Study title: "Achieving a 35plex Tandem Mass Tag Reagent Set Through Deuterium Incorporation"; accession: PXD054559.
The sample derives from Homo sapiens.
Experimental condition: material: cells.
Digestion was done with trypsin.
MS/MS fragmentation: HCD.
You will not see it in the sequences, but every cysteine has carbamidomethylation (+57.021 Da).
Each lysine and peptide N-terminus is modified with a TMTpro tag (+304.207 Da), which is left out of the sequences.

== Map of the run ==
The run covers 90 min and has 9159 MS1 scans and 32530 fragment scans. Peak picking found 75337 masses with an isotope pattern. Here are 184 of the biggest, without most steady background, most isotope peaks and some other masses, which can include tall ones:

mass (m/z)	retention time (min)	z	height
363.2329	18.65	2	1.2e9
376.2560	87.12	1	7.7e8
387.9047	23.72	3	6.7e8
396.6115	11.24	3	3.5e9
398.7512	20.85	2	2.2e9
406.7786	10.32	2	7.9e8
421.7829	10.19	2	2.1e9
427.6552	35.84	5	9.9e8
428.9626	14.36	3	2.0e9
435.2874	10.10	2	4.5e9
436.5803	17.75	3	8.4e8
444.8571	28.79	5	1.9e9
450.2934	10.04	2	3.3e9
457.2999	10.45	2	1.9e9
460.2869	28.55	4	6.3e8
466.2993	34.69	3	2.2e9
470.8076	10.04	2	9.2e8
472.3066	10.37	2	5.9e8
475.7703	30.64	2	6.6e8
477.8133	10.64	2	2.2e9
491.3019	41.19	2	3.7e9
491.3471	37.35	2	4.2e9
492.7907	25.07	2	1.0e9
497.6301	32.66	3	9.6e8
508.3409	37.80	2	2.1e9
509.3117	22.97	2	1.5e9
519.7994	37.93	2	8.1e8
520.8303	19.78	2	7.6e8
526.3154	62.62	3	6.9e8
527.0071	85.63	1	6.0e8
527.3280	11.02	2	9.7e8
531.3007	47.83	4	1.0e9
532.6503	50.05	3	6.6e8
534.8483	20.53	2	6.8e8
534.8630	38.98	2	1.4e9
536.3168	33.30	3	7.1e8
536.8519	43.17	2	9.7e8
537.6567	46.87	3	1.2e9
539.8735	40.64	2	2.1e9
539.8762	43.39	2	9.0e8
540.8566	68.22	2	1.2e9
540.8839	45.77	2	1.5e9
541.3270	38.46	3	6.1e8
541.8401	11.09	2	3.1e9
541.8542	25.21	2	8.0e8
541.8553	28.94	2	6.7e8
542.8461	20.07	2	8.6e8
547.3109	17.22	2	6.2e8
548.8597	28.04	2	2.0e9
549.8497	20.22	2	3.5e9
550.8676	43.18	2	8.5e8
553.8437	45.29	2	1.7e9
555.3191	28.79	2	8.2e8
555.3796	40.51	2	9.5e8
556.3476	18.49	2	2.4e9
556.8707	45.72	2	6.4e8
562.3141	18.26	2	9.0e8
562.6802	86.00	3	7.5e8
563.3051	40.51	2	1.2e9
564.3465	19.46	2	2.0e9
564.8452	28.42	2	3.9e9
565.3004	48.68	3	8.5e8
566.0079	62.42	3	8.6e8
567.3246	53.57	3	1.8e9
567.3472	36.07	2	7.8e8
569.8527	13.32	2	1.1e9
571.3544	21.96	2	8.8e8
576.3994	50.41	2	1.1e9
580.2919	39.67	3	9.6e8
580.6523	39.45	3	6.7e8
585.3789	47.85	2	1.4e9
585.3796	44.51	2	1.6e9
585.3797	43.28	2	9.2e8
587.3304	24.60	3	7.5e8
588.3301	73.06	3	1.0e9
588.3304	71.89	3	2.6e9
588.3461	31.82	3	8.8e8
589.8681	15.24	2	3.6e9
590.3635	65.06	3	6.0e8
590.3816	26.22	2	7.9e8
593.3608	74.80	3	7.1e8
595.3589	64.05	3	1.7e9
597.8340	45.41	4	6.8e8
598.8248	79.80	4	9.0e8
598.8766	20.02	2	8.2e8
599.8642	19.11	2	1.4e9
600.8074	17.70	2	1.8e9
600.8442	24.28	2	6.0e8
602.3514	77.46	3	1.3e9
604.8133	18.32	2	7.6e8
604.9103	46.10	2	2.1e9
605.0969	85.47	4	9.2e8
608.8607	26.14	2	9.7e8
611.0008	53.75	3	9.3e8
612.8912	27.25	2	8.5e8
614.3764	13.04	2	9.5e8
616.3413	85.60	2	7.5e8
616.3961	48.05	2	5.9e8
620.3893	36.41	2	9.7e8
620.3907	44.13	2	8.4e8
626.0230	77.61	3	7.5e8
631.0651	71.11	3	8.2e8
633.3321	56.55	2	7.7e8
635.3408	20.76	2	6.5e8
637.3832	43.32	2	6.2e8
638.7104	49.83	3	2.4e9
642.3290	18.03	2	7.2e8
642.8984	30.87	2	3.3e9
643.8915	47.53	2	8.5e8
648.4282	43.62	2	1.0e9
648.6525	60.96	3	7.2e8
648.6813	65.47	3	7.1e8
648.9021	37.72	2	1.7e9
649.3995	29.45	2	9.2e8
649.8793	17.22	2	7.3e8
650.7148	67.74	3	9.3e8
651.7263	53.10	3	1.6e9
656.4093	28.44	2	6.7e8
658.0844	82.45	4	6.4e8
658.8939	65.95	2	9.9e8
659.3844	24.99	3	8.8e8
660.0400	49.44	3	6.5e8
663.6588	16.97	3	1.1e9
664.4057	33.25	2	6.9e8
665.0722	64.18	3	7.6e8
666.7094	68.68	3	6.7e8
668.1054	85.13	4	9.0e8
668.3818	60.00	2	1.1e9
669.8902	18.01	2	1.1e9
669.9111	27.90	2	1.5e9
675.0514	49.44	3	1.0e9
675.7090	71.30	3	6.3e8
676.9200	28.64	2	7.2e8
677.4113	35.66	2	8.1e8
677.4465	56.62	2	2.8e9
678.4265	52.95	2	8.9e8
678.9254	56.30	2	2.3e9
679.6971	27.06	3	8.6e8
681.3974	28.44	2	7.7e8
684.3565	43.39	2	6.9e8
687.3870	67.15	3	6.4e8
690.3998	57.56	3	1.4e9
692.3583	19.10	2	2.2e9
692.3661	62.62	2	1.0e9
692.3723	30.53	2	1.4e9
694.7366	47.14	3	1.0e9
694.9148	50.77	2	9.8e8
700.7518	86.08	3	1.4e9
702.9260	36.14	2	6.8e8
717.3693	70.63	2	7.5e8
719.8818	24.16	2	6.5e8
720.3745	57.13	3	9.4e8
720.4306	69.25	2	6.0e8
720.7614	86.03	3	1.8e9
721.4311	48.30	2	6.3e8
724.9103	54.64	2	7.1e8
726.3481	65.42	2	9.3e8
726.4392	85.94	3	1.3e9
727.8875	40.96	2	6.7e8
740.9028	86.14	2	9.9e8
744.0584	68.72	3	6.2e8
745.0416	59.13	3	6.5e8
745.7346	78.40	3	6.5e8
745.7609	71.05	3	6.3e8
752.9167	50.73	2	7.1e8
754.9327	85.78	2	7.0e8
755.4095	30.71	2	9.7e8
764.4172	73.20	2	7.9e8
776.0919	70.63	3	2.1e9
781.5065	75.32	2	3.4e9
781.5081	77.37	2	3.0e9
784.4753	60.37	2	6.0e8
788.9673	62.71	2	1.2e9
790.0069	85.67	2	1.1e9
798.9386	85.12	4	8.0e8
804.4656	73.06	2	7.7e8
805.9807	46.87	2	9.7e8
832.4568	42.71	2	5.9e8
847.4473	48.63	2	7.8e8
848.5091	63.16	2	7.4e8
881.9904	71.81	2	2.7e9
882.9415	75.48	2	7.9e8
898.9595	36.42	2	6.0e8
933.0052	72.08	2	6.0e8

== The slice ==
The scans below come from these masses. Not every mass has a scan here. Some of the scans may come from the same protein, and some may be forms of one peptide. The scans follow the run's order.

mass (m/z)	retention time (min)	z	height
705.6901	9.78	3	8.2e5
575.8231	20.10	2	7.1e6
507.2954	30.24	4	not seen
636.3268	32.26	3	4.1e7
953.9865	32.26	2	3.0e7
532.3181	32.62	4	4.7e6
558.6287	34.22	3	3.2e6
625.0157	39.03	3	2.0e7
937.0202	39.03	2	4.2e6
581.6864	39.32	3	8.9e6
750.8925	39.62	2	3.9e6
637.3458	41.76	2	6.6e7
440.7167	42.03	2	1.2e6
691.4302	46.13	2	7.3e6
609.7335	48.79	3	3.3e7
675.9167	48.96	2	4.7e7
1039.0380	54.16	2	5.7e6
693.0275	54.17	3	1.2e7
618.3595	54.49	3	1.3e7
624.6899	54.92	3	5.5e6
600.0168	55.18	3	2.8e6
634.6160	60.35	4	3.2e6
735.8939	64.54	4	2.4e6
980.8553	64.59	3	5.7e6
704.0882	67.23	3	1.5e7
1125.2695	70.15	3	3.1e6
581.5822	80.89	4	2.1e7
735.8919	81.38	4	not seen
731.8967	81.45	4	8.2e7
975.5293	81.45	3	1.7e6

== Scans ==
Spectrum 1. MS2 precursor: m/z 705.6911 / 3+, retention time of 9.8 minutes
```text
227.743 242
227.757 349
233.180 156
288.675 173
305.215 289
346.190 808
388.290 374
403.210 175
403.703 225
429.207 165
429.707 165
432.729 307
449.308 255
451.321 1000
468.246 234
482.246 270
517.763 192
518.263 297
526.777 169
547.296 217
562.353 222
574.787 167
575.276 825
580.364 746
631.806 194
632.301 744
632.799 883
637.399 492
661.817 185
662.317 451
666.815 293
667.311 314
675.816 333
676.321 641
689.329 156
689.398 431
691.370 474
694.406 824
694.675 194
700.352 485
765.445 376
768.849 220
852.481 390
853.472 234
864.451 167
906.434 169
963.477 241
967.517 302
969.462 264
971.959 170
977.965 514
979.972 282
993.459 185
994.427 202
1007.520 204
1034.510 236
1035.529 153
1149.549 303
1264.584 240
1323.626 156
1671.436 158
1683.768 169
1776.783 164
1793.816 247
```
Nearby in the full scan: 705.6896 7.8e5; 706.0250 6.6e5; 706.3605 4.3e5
Peptide call: RDDNSAAN[+0.9840]NSANEK (60%) / RDDNSAANN[+0.9840]SANEK (40%)
Protein: Eukaryotic translation initiation factor 4 gamma 2 (EIF4G2, P78344)
Explained peaks, assuming the first:
288.68  b2²⁺
305.22  tag ion
346.19  b3²⁺
403.21  b4²⁺
451.32  y1
482.25  b6²⁺
517.76  b7²⁺
562.35  y2-H2O
575.28  b8²⁺
580.36  y2
632.30  b9²⁺
632.80  b9²⁺ M+1
666.82  b10-H2O²⁺
675.82  b10²⁺
691.37  b3
694.41  y3
765.45  y4
852.48  y5
963.48  b6
1034.51  b7
1149.55  b8

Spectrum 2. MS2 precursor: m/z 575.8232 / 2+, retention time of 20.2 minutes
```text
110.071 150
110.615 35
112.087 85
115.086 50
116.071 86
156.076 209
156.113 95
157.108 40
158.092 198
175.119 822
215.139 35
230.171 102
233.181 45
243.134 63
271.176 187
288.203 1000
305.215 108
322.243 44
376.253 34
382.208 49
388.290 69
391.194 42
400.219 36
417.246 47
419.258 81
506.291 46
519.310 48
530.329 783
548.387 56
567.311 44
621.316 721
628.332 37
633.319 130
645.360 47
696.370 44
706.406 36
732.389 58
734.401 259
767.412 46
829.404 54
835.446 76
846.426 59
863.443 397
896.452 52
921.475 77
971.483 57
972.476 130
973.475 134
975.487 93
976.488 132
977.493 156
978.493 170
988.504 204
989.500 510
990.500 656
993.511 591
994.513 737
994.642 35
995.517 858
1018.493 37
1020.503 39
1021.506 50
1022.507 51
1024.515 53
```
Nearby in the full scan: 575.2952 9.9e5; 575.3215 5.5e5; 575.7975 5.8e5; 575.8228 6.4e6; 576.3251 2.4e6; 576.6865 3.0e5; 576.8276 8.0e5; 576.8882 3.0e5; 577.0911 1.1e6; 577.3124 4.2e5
Peptide call: NSDIELR (99%)
Protein: Nuclear factor of activated T-cells, cytoplasmic 4 (NFATC4, Q14934) (or a close relative)
Explained peaks:
112.09  imm R-NH3
157.11  y1-H2O
158.09  y1-NH3
175.12  y1
215.14  internal IE-CO
243.13  internal IE
271.18  y2-NH3
288.20  y2
305.22  tag ion
400.22  y3-NH3
417.25  y3
419.26  b1
506.29  b2
530.33  y4
567.31  precursor-NH3²⁺
621.32  b3
628.33  y5-NH3
645.36  y5
706.41  a4
732.39  y6
734.40  b4
835.45  a5
863.44  b5

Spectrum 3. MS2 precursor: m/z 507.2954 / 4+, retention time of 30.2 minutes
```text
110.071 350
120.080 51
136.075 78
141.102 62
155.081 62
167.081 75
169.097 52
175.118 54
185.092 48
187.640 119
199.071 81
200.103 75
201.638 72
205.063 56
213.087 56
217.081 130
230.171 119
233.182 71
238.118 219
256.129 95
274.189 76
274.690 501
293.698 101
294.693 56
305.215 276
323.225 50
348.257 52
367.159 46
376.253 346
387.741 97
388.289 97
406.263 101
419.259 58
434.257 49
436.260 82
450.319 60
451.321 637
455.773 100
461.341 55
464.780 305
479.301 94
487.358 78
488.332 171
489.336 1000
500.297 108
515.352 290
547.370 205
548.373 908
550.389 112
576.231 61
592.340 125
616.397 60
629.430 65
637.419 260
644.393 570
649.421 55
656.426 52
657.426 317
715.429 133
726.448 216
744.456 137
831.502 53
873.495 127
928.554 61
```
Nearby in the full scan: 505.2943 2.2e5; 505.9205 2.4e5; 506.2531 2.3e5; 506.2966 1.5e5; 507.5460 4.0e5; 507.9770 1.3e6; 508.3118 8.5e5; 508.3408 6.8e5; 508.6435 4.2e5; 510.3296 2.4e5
Peptide call: PLEAQPSAPGHSVK (99%)
Protein: Myocardin-related transcription factor B (MRTFB, Q9ULH7)
Explained peaks:
110.07  imm H
238.12  internal PSA-H2O
256.13  internal PSA
305.22  tag ion
387.74  y4²⁺
451.32  y1
455.77  y6-H2O²⁺
464.78  y6²⁺
487.36  a2
500.30  y7²⁺
515.35  b2
550.39  y2
592.34  y9²⁺
616.40  a3
637.42  y3
644.39  b3
715.43  b4
831.50  y5
928.55  y6

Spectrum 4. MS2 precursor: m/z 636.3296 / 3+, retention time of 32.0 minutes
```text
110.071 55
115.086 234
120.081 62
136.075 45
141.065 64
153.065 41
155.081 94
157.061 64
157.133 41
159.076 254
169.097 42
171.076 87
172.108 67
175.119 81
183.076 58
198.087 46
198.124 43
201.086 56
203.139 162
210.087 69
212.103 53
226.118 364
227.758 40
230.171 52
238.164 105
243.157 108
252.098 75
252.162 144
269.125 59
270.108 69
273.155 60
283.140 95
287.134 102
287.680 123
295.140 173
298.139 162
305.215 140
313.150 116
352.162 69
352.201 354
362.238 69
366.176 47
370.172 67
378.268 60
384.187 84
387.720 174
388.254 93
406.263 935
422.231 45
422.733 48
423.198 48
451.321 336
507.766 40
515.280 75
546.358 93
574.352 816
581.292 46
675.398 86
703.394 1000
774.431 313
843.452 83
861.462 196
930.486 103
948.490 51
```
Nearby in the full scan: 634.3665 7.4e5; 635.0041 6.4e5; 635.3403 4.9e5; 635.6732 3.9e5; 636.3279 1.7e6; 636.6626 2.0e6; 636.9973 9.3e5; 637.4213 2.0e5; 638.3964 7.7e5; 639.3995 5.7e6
Peptide call: TPAEASSTGQTGPQSAL (99%)
Protein: Small ribosomal subunit protein mS40 (MRPS18B, Q9Y676)
Explained peaks:
141.07  internal AS-H2O
155.08  internal GP
159.08  internal AS
169.10  internal PA
183.08  internal AE-H2O
198.12  internal PQ-CO
201.09  internal AE
203.14  y2
226.12  internal PQ
269.13  internal TGQ-H2O
283.14  internal GPQ
287.13  internal TGQ
295.14  internal PQS-H2O
298.14  internal PAE
305.22  tag ion
313.15  internal PQS
370.17  internal GPQS
378.27  a1
384.19  internal QTGP
406.26  b1
515.28  y5
546.36  a3
574.35  b3
675.40  a4
703.39  b4
774.43  b5
843.45  b6-H2O
861.46  b6
930.49  b7-H2O
948.49  b7

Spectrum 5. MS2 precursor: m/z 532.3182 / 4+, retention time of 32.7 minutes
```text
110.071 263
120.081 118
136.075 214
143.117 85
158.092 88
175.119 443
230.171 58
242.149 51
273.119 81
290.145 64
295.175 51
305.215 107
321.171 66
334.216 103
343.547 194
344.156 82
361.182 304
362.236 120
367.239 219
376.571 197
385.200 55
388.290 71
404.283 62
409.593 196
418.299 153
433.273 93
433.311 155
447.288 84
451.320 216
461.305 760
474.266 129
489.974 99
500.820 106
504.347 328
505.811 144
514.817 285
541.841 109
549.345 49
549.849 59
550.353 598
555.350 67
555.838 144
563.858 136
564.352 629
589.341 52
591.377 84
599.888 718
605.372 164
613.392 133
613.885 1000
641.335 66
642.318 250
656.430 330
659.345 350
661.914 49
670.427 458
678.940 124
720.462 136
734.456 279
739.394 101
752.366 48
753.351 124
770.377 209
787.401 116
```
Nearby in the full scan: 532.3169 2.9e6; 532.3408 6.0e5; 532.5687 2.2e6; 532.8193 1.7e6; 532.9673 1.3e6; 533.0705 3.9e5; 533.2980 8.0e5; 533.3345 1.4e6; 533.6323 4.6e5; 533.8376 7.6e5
Peptide call: RRPLNSVVLQQGLADR (99%)
Protein: Mitochondrial chaperone BCS1 (BCS1L, Q9Y276)
Explained peaks:
158.09  y1-NH3
175.12  y1
242.15  internal LQ
273.12  y2-NH3
290.15  y2
305.22  tag ion
321.17  y6-H2O²⁺
343.55  b6³⁺
344.16  y3-NH3
361.18  y3
376.57  b7³⁺
385.20  y7-H2O²⁺
409.59  b8³⁺
447.29  b9³⁺
474.27  y4
489.97  b10³⁺
505.81  b6-H2O²⁺
514.82  b6²⁺
555.35  b7-H2O²⁺
555.84  b7-NH3²⁺
564.35  b7²⁺
605.37  b8-NH3²⁺
613.89  b8²⁺
641.34  y6-H2O
642.32  y6-NH3
659.35  y6
661.91  b9-NH3²⁺
670.43  b9²⁺
734.46  b10²⁺
770.38  y7-NH3
787.40  y7

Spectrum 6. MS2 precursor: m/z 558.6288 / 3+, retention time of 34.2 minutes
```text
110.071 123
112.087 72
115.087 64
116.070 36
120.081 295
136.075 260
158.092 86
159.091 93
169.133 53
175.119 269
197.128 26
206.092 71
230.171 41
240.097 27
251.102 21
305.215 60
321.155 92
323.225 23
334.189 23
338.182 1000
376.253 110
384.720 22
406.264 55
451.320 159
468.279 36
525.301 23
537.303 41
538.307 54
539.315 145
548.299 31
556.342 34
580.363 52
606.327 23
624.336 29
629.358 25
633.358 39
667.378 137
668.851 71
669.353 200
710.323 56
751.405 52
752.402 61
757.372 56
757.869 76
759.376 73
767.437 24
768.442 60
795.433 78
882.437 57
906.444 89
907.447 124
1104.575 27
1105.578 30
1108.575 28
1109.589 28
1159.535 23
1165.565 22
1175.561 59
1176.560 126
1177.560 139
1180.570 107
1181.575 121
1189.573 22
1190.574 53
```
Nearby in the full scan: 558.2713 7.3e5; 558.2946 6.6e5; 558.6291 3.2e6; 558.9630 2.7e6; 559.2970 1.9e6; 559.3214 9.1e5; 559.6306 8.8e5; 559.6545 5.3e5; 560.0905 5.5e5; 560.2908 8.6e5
Peptide call: YGSRPVWADYR (99%)
Protein: Small ribosomal subunit protein mS40 (MRPS18B, Q9Y676)
Explained peaks:
112.09  imm R-NH3
136.08  imm Y
158.09  y1-NH3
159.09  imm W
175.12  y1
305.22  tag ion
321.16  y2-NH3
338.18  y2
384.72  b4²⁺
468.28  b1
525.30  b2
668.85  b9²⁺
710.32  y5
751.41  b4-NH3
906.44  y7
1189.57  y10-NH3

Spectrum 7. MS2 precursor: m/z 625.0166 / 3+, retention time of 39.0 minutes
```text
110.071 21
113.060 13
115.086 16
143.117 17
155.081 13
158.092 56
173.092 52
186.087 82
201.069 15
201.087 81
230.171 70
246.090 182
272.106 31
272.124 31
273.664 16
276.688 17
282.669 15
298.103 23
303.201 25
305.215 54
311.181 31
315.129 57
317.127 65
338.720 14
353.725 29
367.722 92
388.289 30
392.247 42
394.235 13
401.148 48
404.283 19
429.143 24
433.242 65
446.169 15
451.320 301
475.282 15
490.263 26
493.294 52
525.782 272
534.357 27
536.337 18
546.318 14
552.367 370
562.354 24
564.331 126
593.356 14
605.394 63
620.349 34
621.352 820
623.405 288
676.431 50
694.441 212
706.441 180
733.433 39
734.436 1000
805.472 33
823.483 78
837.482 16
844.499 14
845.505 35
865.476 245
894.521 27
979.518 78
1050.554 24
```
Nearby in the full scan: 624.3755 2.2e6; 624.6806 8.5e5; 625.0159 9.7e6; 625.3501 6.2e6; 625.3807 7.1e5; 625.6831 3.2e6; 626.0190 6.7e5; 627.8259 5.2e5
Peptide call: STAGIMNAEAATK (99%)
Protein: MAP7 domain-containing protein 3 (MAP7D3, Q8IWC1)
Explained peaks:
155.08  internal TA-H2O
158.09  internal NA-CO
173.09  internal TA
186.09  internal NA
201.09  internal AE
246.09  internal MN
272.12  internal AEA
276.69  y2²⁺
303.20  y3-H2O²⁺
305.22  tag ion
315.13  internal NAE
317.13  internal MNA
338.72  y4-H2O²⁺
392.25  b1
446.17  internal MNAE
451.32  y1
475.28  b2-H2O
493.29  b2
534.36  y2-H2O
536.34  a3
546.32  b3-H2O
552.37  y2
564.33  b3
593.36  a4
605.39  y3-H2O
621.35  b4
623.41  y3
676.43  y4-H2O
694.44  y4
706.44  a5
734.44  b5
805.47  y5-H2O
823.48  y5
837.48  a6
865.48  b6
894.52  y6
979.52  b7
1050.55  b8

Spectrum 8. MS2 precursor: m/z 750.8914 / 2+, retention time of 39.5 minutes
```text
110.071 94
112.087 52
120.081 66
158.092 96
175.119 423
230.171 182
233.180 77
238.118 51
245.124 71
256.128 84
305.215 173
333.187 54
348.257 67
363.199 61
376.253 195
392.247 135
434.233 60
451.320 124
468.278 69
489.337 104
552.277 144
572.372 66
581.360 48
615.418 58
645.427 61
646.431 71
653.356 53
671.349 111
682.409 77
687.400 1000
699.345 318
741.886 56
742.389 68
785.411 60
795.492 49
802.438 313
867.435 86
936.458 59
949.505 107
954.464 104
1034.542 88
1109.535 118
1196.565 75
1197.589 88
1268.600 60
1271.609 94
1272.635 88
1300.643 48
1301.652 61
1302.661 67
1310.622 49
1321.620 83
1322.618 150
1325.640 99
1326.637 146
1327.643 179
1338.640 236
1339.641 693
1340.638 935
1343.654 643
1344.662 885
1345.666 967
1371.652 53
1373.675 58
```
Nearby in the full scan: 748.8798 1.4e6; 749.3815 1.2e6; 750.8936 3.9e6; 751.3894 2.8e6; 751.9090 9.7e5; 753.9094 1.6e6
Peptide call: SCFPASLTASR (99%)
Protein: 7SK snRNA methylphosphate capping enzyme (MEPCE, Q7L2J0)
Explained peaks:
112.09  imm R-NH3
120.08  imm F
158.09  y1-NH3
175.12  y1
238.12  internal PAS-H2O
245.12  y2-NH3
256.13  internal PAS
305.22  tag ion
333.19  y3
392.25  b1
434.23  y4
552.28  b2
671.35  a3
699.35  b3
741.89  precursor-H2O²⁺
742.39  precursor-NH3²⁺
785.41  y8-NH3
802.44  y8
867.44  b5
936.46  b6-H2O
949.51  y9
954.46  b6
1109.54  y10

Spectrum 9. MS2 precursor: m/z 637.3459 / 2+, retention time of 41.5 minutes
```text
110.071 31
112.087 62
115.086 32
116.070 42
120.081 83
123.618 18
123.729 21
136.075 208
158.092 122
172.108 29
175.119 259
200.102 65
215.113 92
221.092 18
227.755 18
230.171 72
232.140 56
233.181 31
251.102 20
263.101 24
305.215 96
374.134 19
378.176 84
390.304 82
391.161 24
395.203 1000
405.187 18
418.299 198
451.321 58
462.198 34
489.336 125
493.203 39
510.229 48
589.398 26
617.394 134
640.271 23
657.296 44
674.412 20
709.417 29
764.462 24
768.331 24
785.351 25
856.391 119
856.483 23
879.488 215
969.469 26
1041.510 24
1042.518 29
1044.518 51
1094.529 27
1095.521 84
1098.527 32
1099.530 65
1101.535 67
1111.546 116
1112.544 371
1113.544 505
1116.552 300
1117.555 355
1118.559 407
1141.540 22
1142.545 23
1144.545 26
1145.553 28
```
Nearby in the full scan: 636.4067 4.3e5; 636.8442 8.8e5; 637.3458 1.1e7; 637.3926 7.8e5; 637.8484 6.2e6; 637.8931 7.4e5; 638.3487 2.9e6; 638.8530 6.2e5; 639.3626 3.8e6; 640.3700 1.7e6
Peptide call: LAQFDYGR (99%)
Protein: ATPase family AAA domain-containing protein 3A (ATAD3A, Q9NVI7) (or a close relative)
Explained peaks:
112.09  imm R-NH3
120.08  imm F
136.08  imm Y
158.09  y1-NH3
172.11  internal AQ-CO
175.12  y1
200.10  internal AQ
215.11  y2-NH3
221.09  internal YG
232.14  y2
263.10  internal FD
305.22  tag ion
378.18  y3-NH3
390.30  a1
391.16  internal QFD
395.20  y3
418.30  b1
462.20  internal AQFD
489.34  b2
493.20  y4-NH3
510.23  y4
589.40  a3
617.39  b3
640.27  y5-NH3
657.30  y5
764.46  b4
768.33  y6-NH3
785.35  y6
856.39  y7
879.49  b5

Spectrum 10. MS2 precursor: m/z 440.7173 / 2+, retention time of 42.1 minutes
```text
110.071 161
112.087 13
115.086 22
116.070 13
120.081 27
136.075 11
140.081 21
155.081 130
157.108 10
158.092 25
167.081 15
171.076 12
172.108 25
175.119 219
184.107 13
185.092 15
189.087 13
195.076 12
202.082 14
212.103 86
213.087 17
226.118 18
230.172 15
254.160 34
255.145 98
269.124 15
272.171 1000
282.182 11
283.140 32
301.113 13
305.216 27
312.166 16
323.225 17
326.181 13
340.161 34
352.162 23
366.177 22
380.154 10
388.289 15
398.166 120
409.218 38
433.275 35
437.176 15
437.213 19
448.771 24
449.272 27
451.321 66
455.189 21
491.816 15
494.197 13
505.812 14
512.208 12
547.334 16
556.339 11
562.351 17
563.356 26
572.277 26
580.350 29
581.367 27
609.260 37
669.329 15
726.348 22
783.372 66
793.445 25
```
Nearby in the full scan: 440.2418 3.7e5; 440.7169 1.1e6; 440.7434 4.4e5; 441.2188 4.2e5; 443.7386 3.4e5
Peptide call: unassigned

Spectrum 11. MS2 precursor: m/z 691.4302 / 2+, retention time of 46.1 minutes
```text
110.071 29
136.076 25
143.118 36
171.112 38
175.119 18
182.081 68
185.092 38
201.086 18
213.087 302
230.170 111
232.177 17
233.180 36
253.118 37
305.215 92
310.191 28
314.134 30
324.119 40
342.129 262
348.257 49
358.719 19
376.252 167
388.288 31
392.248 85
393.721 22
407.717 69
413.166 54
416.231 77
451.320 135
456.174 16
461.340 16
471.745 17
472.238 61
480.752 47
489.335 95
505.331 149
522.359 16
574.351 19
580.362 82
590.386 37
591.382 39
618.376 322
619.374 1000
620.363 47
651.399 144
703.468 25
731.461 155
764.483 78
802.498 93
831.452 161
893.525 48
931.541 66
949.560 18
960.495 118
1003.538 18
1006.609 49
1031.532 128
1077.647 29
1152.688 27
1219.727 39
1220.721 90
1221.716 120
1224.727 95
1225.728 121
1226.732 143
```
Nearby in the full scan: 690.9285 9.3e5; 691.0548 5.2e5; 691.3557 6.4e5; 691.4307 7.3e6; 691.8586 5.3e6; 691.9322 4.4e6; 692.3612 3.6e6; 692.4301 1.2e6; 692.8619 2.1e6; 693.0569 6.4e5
Peptide call: ALEIAEK (98%)
Protein: Glycogen debranching enzyme (AGL, P35573)
Explained peaks:
305.22  tag ion
348.26  a1
376.25  b1
451.32  y1
461.34  a2
489.34  b2
580.36  y2
590.39  a3
618.38  b3
651.40  y3
703.47  a4
731.46  b4
764.48  y4
802.50  b5
893.53  y5
931.54  b6
1006.61  y6

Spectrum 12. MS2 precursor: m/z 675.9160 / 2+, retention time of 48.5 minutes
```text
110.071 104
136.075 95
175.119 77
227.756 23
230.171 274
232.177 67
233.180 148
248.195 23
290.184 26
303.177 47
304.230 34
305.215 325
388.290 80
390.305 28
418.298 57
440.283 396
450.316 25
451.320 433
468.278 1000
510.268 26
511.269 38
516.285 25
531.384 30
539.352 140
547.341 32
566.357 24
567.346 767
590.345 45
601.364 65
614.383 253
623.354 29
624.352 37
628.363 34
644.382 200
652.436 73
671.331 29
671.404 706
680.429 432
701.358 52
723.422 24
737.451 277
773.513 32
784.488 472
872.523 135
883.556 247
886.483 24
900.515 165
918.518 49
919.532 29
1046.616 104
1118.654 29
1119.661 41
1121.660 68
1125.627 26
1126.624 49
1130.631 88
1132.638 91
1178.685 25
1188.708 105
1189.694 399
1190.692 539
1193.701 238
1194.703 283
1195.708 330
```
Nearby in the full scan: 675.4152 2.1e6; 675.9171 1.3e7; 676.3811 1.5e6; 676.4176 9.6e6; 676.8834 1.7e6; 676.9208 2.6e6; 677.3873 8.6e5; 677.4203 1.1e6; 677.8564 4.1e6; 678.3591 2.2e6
Peptide call: no reliable match

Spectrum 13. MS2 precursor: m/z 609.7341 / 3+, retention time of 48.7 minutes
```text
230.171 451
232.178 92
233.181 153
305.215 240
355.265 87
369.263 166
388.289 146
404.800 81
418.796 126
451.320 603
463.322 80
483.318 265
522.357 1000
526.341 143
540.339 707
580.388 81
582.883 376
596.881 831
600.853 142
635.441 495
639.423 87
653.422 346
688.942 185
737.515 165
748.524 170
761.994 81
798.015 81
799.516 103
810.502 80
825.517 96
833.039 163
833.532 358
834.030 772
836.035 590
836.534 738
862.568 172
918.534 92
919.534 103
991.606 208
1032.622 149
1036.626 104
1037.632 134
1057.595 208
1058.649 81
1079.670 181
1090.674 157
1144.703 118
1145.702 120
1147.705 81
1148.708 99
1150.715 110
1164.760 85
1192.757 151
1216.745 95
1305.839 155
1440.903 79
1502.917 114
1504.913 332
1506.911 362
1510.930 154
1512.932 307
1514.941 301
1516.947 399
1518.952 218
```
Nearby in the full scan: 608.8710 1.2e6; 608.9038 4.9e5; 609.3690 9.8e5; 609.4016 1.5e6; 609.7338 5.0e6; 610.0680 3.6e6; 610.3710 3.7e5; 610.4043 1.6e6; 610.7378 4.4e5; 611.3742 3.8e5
Peptide call: KVENLIAK (99%)
Protein: Laminin subunit beta-1 (LAMB1, P07942)
Explained peaks:
305.22  tag ion
369.26  b1²⁺
418.80  b2²⁺
451.32  y1
483.32  b3²⁺
522.36  y2
540.34  b4²⁺
596.88  b5²⁺
635.44  y3
653.42  b6²⁺
688.94  b7²⁺
737.52  b1
748.52  y4
862.57  y5
991.61  y6
1079.67  b4
1090.67  y7
1164.76  a5
1192.76  b5
1305.84  b6

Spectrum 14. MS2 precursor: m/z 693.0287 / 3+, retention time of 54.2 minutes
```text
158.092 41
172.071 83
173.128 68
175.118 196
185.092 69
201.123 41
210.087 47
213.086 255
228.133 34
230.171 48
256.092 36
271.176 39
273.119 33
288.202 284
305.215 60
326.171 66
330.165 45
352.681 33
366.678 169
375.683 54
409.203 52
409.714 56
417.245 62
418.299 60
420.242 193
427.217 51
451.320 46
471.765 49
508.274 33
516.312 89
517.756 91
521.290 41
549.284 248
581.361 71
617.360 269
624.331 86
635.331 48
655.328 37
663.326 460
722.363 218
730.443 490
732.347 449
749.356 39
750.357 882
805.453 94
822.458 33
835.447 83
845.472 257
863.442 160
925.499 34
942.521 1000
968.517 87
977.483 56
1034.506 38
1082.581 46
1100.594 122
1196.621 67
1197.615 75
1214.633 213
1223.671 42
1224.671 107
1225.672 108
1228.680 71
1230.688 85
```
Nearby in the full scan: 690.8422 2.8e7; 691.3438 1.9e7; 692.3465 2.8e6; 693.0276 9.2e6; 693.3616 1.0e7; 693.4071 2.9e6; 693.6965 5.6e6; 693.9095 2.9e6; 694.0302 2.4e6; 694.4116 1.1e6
Peptide call: DENSINGTPDITVEIR (99%)
Protein: Glycogen debranching enzyme (AGL, P35573)
Explained peaks:
158.09  y1-NH3
172.07  internal NG
173.13  internal SI-CO
175.12  y1
185.09  internal PD-CO
201.12  internal SI
213.09  internal PD
228.13  internal IN
271.18  y2-NH3
273.12  internal NGT
288.20  y2
305.22  tag ion
326.17  internal PDI
330.17  internal DIT
417.25  y3
420.24  b1
427.22  internal TPDI
471.77  y8²⁺
516.31  y4
521.29  a2
549.28  b2
617.36  y5
635.33  a3
655.33  internal PDITVE
663.33  b3
722.36  a4
730.44  y6
732.35  b4-H2O
750.36  b4
835.45  a5
845.47  y7
863.44  b5
925.50  y8-NH3
942.52  y8
977.48  b6
1034.51  b7
1082.58  y10-H2O
1100.59  y10
1196.62  y11-H2O
1197.62  y11-NH3
1214.63  y11

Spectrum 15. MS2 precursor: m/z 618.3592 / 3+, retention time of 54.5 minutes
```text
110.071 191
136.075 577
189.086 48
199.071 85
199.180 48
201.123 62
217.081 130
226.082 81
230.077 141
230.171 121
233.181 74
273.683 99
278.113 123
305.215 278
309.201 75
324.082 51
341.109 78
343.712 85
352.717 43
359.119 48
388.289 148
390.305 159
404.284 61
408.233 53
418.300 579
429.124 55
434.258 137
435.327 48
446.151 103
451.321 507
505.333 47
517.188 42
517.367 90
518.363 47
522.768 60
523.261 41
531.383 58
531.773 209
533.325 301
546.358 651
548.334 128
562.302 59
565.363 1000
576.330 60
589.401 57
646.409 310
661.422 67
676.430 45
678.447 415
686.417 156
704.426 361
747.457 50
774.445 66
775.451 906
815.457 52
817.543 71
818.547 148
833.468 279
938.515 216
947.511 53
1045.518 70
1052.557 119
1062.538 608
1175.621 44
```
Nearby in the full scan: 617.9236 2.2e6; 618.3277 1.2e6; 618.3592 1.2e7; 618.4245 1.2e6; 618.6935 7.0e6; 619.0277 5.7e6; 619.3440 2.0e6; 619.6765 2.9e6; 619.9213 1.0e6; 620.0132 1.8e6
Peptide call: LQASENDLLNK (99%)
Protein: TBC1 domain family member 1 (TBC1D1, Q86TI0)
Explained peaks:
189.09  internal SE-CO
199.07  internal SE-H2O
217.08  internal SE
230.08  internal ND
305.22  tag ion
341.11  internal END-H2O
359.12  internal END
390.31  a1
418.30  b1
446.15  internal SEND
451.32  y1
518.36  a2
546.36  b2
548.33  y2-NH3
565.36  y2
589.40  a3
661.42  y3-NH3
676.43  a4
678.45  y3
686.42  b4-H2O
704.43  b4
815.46  b5-H2O
833.47  b5
947.51  b6
1045.52  b7-NH3
1062.54  b7
1175.62  b8

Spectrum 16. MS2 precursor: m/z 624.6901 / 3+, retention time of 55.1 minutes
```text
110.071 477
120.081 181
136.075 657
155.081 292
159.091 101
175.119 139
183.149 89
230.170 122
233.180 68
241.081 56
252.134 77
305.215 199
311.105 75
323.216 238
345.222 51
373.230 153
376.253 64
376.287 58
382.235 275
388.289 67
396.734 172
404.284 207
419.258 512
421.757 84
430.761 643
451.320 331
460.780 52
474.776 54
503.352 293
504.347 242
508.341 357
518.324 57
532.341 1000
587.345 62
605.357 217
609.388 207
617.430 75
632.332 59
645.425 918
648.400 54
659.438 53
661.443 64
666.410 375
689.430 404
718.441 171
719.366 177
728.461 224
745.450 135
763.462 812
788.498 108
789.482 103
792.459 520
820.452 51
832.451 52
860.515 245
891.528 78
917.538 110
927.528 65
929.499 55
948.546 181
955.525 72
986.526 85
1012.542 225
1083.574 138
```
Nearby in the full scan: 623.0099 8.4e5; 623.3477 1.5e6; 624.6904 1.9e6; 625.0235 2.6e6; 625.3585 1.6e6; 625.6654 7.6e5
Peptide call: NILM[+15.9949]YGPPGTGK (99%)
Protein: ATPase family AAA domain-containing protein 3A (ATAD3A, Q9NVI7)
Explained peaks:
136.08  imm Y
155.08  internal GP
252.13  internal GPP
305.22  tag ion
311.11  internal M[+15.9949]Y
373.23  y5-H2O²⁺
382.24  y5²⁺
419.26  b1
421.76  y6-H2O²⁺
430.76  y6²⁺
451.32  y1
504.35  a2
508.34  y2
532.34  b2
609.39  y3
617.43  a3
645.43  b3
648.40  y4-H2O
666.41  y4
728.46  b4-CH4SO
745.45  y5-H2O
763.46  y5
792.46  b4
860.52  y6
891.53  b5-CH4SO
917.54  y7
927.53  a5
948.55  b6-CH4SO
955.53  b5
1012.54  b6

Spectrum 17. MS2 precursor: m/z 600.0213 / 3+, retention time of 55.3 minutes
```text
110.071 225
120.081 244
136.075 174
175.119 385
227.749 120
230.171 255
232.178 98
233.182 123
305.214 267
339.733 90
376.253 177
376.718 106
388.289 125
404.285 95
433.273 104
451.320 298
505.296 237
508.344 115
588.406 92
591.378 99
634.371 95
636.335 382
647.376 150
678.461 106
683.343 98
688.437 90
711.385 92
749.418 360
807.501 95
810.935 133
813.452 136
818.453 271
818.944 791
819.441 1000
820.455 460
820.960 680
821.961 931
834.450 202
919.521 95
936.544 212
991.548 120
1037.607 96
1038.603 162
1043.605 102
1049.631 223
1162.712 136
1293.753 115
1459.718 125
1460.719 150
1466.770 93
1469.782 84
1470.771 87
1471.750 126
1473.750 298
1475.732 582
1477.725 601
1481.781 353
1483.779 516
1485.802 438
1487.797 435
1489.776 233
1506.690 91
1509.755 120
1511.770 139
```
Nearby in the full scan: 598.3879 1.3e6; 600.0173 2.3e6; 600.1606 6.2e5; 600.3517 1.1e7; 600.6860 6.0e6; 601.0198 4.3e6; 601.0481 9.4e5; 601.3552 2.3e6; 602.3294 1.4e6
Peptide call: AEMLLEEAKR (90%)
Protein: Laminin subunit beta-1 (LAMB1, P07942)
Explained peaks:
175.12  y1
305.21  tag ion
339.73  y3²⁺
376.25  b1
505.30  b2
636.34  b3
647.38  y8²⁺
678.46  y3
749.42  b4
807.50  y4
919.52  y5-NH3
936.54  y5
991.55  b6
1049.63  y6
1162.71  y7
1293.75  y8

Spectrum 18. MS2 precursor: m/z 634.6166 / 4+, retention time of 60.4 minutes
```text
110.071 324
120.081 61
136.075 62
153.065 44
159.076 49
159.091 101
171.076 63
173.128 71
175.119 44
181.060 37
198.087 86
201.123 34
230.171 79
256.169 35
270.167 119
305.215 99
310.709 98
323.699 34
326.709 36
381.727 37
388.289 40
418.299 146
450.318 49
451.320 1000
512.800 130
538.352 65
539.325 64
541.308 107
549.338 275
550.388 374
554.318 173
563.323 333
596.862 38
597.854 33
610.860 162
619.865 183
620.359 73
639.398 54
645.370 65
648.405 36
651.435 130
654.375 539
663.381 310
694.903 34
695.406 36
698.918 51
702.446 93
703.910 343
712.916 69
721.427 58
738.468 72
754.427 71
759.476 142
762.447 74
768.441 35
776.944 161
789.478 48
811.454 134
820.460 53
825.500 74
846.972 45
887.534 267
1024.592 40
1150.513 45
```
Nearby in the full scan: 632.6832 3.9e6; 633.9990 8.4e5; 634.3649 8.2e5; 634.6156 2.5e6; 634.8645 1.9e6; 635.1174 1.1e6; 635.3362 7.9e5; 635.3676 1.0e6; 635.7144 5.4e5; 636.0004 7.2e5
Peptide call: IMPIQHTLSVQSASSTVK (99%)
Protein: MAP7 domain-containing protein 3 (MAP7D3, Q8IWC1)
Explained peaks:
110.07  imm H
159.08  internal SA
173.13  internal LS-CO
201.12  internal LS
305.22  tag ion
418.30  b1
451.32  y1
512.80  b6²⁺
549.34  b2
550.39  y2
554.32  b7-H2O²⁺
563.32  b7²⁺
610.86  b8-H2O²⁺
619.87  b8²⁺
651.44  y3
654.38  b9-H2O²⁺
663.38  b9²⁺
703.91  b10-H2O²⁺
712.92  b10²⁺
738.47  y4
759.48  b4
776.94  b11²⁺
811.45  b12-H2O²⁺
820.46  b12²⁺
825.50  y5
846.97  b13-H2O²⁺
887.53  b5
1024.59  b6

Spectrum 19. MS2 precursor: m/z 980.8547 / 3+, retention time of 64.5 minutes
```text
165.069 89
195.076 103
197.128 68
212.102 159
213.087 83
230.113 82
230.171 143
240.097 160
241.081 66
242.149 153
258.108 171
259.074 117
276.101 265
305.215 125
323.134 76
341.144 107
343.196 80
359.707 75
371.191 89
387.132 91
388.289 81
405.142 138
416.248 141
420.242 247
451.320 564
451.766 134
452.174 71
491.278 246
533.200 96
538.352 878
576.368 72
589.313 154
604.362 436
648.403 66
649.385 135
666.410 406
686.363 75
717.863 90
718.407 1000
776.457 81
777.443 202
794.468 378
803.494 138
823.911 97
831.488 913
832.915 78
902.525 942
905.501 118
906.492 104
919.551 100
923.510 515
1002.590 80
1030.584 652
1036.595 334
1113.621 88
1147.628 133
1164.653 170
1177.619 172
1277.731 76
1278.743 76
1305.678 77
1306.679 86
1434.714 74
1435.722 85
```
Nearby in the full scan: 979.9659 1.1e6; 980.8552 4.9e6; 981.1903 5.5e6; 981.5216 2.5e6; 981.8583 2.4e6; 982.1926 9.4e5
Peptide call: DALNLAQM[+15.9949]QEQTLQLEQQSK (99%)
Protein: ATPase family AAA domain-containing protein 3A (ATAD3A, Q9NVI7) (or a close relative)
Explained peaks:
212.10  internal QT-H2O
230.11  internal QT
240.10  internal QE-H2O
242.15  internal LQ
258.11  internal QE
276.10  internal QM[+15.9949]
305.22  tag ion
343.20  internal QTL
371.19  internal QLE
387.13  internal M[+15.9949]QE-H2O
405.14  internal M[+15.9949]QE
420.24  b1
451.32  y1
491.28  b2
533.20  internal QM[+15.9949]QE
538.35  y2
576.37  a3
604.36  b3
648.40  y3-H2O
649.39  y3-NH3
666.41  y3
718.41  b4
776.46  y4-H2O
777.44  y4-NH3
794.47  y4
803.49  a5
831.49  b5
902.53  b6
905.50  y5-H2O
906.49  y5-NH3
923.51  y5
1002.59  a7
1030.58  b7
1036.60  y6
1113.62  b8-CH4SO
1147.63  y7-NH3
1164.65  y7
1177.62  b8
1277.73  y8
1278.74  y8 M+1
1305.68  b9
1306.68  b9 M+1
1434.71  b10
1435.72  b10 M+1

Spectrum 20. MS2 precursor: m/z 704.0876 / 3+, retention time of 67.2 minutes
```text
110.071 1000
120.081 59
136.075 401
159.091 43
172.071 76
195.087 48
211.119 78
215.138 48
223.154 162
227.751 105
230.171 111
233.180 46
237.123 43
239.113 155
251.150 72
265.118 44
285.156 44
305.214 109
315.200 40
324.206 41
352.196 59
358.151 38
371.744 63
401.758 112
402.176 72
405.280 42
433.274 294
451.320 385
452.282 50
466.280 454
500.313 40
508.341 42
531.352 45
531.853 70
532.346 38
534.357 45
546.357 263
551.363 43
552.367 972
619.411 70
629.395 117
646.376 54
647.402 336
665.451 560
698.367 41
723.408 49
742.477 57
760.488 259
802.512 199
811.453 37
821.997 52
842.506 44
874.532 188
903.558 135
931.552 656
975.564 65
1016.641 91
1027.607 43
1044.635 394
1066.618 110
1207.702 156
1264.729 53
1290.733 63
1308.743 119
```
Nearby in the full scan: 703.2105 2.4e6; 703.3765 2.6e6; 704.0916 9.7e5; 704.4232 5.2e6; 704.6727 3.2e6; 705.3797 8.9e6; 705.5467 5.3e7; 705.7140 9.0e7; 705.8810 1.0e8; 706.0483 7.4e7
Peptide call: QLTLNGIYTHITK (99%)
Protein: Forkhead box protein K2 (FOXK2, Q01167)
Explained peaks:
110.07  imm H
136.08  imm Y
172.07  internal NG
211.12  internal TH-CO
215.14  internal LT
223.15  internal HI-CO
237.12  internal YT-CO
239.11  internal TH
251.15  internal HI
265.12  internal YT
285.16  internal LNG
305.21  tag ion
352.20  internal THI
401.76  y4²⁺
402.18  internal YTH
405.28  a1
433.27  b1
451.32  y1
452.28  y5²⁺
534.36  y2-H2O
546.36  b2
552.37  y2
619.41  a3
629.40  b3-H2O
647.40  b3
665.45  y3
723.41  b10²⁺
742.48  b4-H2O
760.49  b4
802.51  y4
874.53  b5
903.56  y5
931.55  b6
1016.64  a7
1027.61  b7-NH3
1044.64  b7
1066.62  y6
1207.70  b8
1290.73  b9-H2O
1308.74  b9

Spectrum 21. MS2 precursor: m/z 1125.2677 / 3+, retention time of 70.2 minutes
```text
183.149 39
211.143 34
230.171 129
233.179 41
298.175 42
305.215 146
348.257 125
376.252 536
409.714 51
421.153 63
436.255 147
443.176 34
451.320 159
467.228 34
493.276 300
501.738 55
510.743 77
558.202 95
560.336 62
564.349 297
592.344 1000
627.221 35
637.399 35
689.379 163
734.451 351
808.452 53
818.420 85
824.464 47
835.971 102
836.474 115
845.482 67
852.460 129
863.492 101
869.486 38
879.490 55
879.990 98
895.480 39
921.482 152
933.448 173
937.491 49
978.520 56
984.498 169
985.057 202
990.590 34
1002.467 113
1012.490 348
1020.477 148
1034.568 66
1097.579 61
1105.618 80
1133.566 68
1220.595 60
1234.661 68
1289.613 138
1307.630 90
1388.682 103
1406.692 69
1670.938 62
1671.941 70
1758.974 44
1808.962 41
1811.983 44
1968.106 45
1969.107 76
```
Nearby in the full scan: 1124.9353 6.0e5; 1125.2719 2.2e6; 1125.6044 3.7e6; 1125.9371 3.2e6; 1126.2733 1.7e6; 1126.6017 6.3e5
Peptide call: APSEEDSLSSVPISPYKDEPWK (99%)
Protein: Small ribosomal subunit protein mS40 (MRPS18B, Q9Y676)
Explained peaks:
298.18  internal PIS
305.22  tag ion
348.26  a1
376.25  b1
443.18  internal PSEE
451.32  y1
558.20  internal PSEED
560.34  b3
637.40  y2
689.38  b4
734.45  y3
808.45  internal PYKD
818.42  b5
835.97  y8²⁺
836.47  y8²⁺ M+1
845.48  y4-H2O
863.49  y4
879.49  y9²⁺
879.99  y9²⁺ M+1
933.45  b6
937.49  internal PYKDE
978.52  y5
990.59  internal PISPYK
1002.47  b7-H2O
1020.48  b7
1133.57  b8
1220.60  b9
1289.61  b10-H2O
1307.63  b10
1388.68  b11-H2O
1406.69  b11
1670.94  y8
1671.94  y8 M+1
1968.11  y11
1969.11  y11 M+1

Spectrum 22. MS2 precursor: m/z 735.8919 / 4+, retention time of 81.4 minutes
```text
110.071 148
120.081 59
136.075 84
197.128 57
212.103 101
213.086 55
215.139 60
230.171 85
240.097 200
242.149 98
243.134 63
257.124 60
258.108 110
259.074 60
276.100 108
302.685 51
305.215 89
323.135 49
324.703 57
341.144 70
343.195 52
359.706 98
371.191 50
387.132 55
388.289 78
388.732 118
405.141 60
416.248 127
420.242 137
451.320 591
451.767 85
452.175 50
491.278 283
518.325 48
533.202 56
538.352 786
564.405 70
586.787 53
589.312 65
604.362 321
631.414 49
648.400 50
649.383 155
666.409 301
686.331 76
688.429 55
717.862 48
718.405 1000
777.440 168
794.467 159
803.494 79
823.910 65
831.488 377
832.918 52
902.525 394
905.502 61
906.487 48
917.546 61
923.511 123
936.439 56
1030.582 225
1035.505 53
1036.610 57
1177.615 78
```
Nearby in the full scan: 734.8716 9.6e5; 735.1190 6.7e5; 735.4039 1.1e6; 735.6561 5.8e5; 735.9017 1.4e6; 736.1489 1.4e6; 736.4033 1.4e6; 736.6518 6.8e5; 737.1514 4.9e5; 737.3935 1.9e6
The same neutral mass as scan 19, in a different charge state, but 17 min later. The peaks in common include that scan's b6, b7, b8, y1, y2, y3, y4 and y5.
Peptide call: DALNLAQM[+15.9949]QEQTLQLEQQSK (99%)
Protein: ATPase family AAA domain-containing protein 3A (ATAD3A, Q9NVI7) (or a close relative)
Explained peaks:
197.13  internal TL-H2O
215.14  internal TL
240.10  internal QE-H2O
242.15  internal LQ
243.13  internal LE
257.12  internal QQ
258.11  internal QE
276.10  internal QM[+15.9949]
305.22  tag ion
324.70  y3-H2O²⁺
343.20  internal QTL
371.19  internal QLE
387.13  internal M[+15.9949]QE-H2O
388.73  y4-H2O²⁺
405.14  internal M[+15.9949]QE
420.24  b1
451.32  y1
491.28  b2
533.20  internal QM[+15.9949]QE
538.35  y2
604.36  b3
648.40  y3-H2O
649.38  y3-NH3
666.41  y3
718.41  b4
777.44  y4-NH3
794.47  y4
803.49  a5
831.49  b5
902.53  b6
905.50  y5-H2O
906.49  y5-NH3
923.51  y5
1030.58  b7
1177.62  b8

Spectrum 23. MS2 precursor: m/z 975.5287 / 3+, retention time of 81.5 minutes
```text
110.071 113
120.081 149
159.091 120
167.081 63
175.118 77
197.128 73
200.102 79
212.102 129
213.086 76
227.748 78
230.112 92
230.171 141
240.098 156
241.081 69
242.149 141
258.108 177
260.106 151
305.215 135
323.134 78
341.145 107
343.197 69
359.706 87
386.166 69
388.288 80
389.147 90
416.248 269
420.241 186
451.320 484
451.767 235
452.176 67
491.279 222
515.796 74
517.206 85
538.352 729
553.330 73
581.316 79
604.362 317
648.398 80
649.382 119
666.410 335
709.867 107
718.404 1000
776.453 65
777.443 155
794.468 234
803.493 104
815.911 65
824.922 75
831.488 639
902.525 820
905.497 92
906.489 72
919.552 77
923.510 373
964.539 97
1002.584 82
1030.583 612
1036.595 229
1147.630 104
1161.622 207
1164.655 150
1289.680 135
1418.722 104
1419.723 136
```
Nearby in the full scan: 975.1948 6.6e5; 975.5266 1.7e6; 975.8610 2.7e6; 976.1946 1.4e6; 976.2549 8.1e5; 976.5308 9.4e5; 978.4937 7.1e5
Against scan 22, the neutral mass is about 15.97 Da lighter. Shared peaks include scan 22's b5, b6, b7, y1, y2, y3, y4 and y5. Shifted by that mass: scan 22's b8 to 1161.62.
Peptide call: DALNLAQMQEQTLQLEQQSK (99%)
Protein: ATPase family AAA domain-containing protein 3A (ATAD3A, Q9NVI7) (or a close relative)
Explained peaks:
200.10  internal AQ
212.10  internal QT-H2O
230.11  internal QT
240.10  internal QE-H2O
242.15  internal LQ
258.11  internal QE
260.11  internal QM
305.22  tag ion
343.20  internal QTL
386.17  internal QEQ
389.15  internal MQE
420.24  b1
451.32  y1
491.28  b2
517.21  internal QMQE
538.35  y2
604.36  b3
648.40  y3-H2O
649.38  y3-NH3
666.41  y3
718.40  b4
776.45  y4-H2O
777.44  y4-NH3
794.47  y4
803.49  a5
831.49  b5
902.53  b6
905.50  y5-H2O
906.49  y5-NH3
923.51  y5
1002.58  a7
1030.58  b7
1036.60  y6
1147.63  y7-NH3
1161.62  b8
1164.66  y7
1289.68  b9
1418.72  b10
1419.72  b10 M+1

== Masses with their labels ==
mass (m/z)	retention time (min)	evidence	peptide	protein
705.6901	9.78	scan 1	RDDNSAAN[+0.9840]NSANEK (site uncertain)	EIF4G2
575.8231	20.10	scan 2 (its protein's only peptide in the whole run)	NSDIELR	NFATC4 (or a close relative) (rests on one peptide)
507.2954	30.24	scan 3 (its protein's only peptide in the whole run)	PLEAQPSAPGHSVK	MRTFB (rests on one peptide)
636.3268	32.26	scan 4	TPAEASSTGQTGPQSAL	MRPS18B
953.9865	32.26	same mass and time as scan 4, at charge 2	TPAEASSTGQTGPQSAL	MRPS18B
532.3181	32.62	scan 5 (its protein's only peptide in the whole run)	RRPLNSVVLQQGLADR	BCS1L (rests on one peptide)
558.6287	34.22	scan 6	YGSRPVWADYR	MRPS18B
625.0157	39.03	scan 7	STAGIMNAEAATK	MAP7D3
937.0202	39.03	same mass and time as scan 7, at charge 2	STAGIMNAEAATK	MAP7D3
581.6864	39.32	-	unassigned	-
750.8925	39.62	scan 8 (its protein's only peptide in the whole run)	SCFPASLTASR	MEPCE (rests on one peptide)
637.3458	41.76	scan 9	LAQFDYGR	ATAD3A (or a close relative)
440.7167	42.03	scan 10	unassigned	-
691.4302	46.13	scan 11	ALEIAEK	AGL
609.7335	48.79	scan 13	KVENLIAK	LAMB1
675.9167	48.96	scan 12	unassigned	-
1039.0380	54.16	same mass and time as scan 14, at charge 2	DENSINGTPDITVEIR	AGL
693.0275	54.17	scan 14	DENSINGTPDITVEIR	AGL
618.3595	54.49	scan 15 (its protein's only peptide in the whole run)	LQASENDLLNK	TBC1D1 (rests on one peptide)
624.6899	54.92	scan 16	NILM[+15.9949]YGPPGTGK	ATAD3A
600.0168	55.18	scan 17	AEMLLEEAKR	LAMB1
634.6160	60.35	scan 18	IMPIQHTLSVQSASSTVK	MAP7D3
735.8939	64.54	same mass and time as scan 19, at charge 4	DALNLAQM[+15.9949]QEQTLQLEQQSK	ATAD3A (or a close relative)
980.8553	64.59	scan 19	DALNLAQM[+15.9949]QEQTLQLEQQSK	ATAD3A (or a close relative)
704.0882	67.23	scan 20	QLTLNGIYTHITK	FOXK2
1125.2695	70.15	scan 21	APSEEDSLSSVPISPYKDEPWK	MRPS18B
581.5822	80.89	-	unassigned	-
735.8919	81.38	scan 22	DALNLAQM[+15.9949]QEQTLQLEQQSK	ATAD3A (or a close relative)
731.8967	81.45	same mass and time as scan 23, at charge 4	DALNLAQMQEQTLQLEQQSK	ATAD3A (or a close relative)
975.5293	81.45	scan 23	DALNLAQMQEQTLQLEQQSK	ATAD3A (or a close relative)

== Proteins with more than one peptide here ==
- Scans 4, 6 and 21: 3 peptides of Small ribosomal subunit protein mS40 (MRPS18B, Q9Y676). These scans cover residues 36-57, 68-78 and 242-258 of its 258 residues.
- Scans 7 and 18: 2 peptides of MAP7 domain-containing protein 3 (MAP7D3, Q8IWC1). These scans cover residues 542-559 and 589-601 of its 876 residues.
- Scans 9, 16, 19, 22 and 23: 3 peptides of ATPase family AAA domain-containing protein 3A (ATAD3A, Q9NVI7). These scans cover residues 73-92, 347-358 and 506-513 of its 586 residues. 2 of the peptides could also come from a close relative.
- Scans 11 and 14: 2 peptides of Glycogen debranching enzyme (AGL, P35573). These scans cover residues 792-807 and 1400-1406 of its 1532 residues.
- Scans 13 and 17: 2 peptides of Laminin subunit beta-1 (LAMB1, P07942). These scans cover residues 1571-1580 and 1700-1707 of its 1786 residues.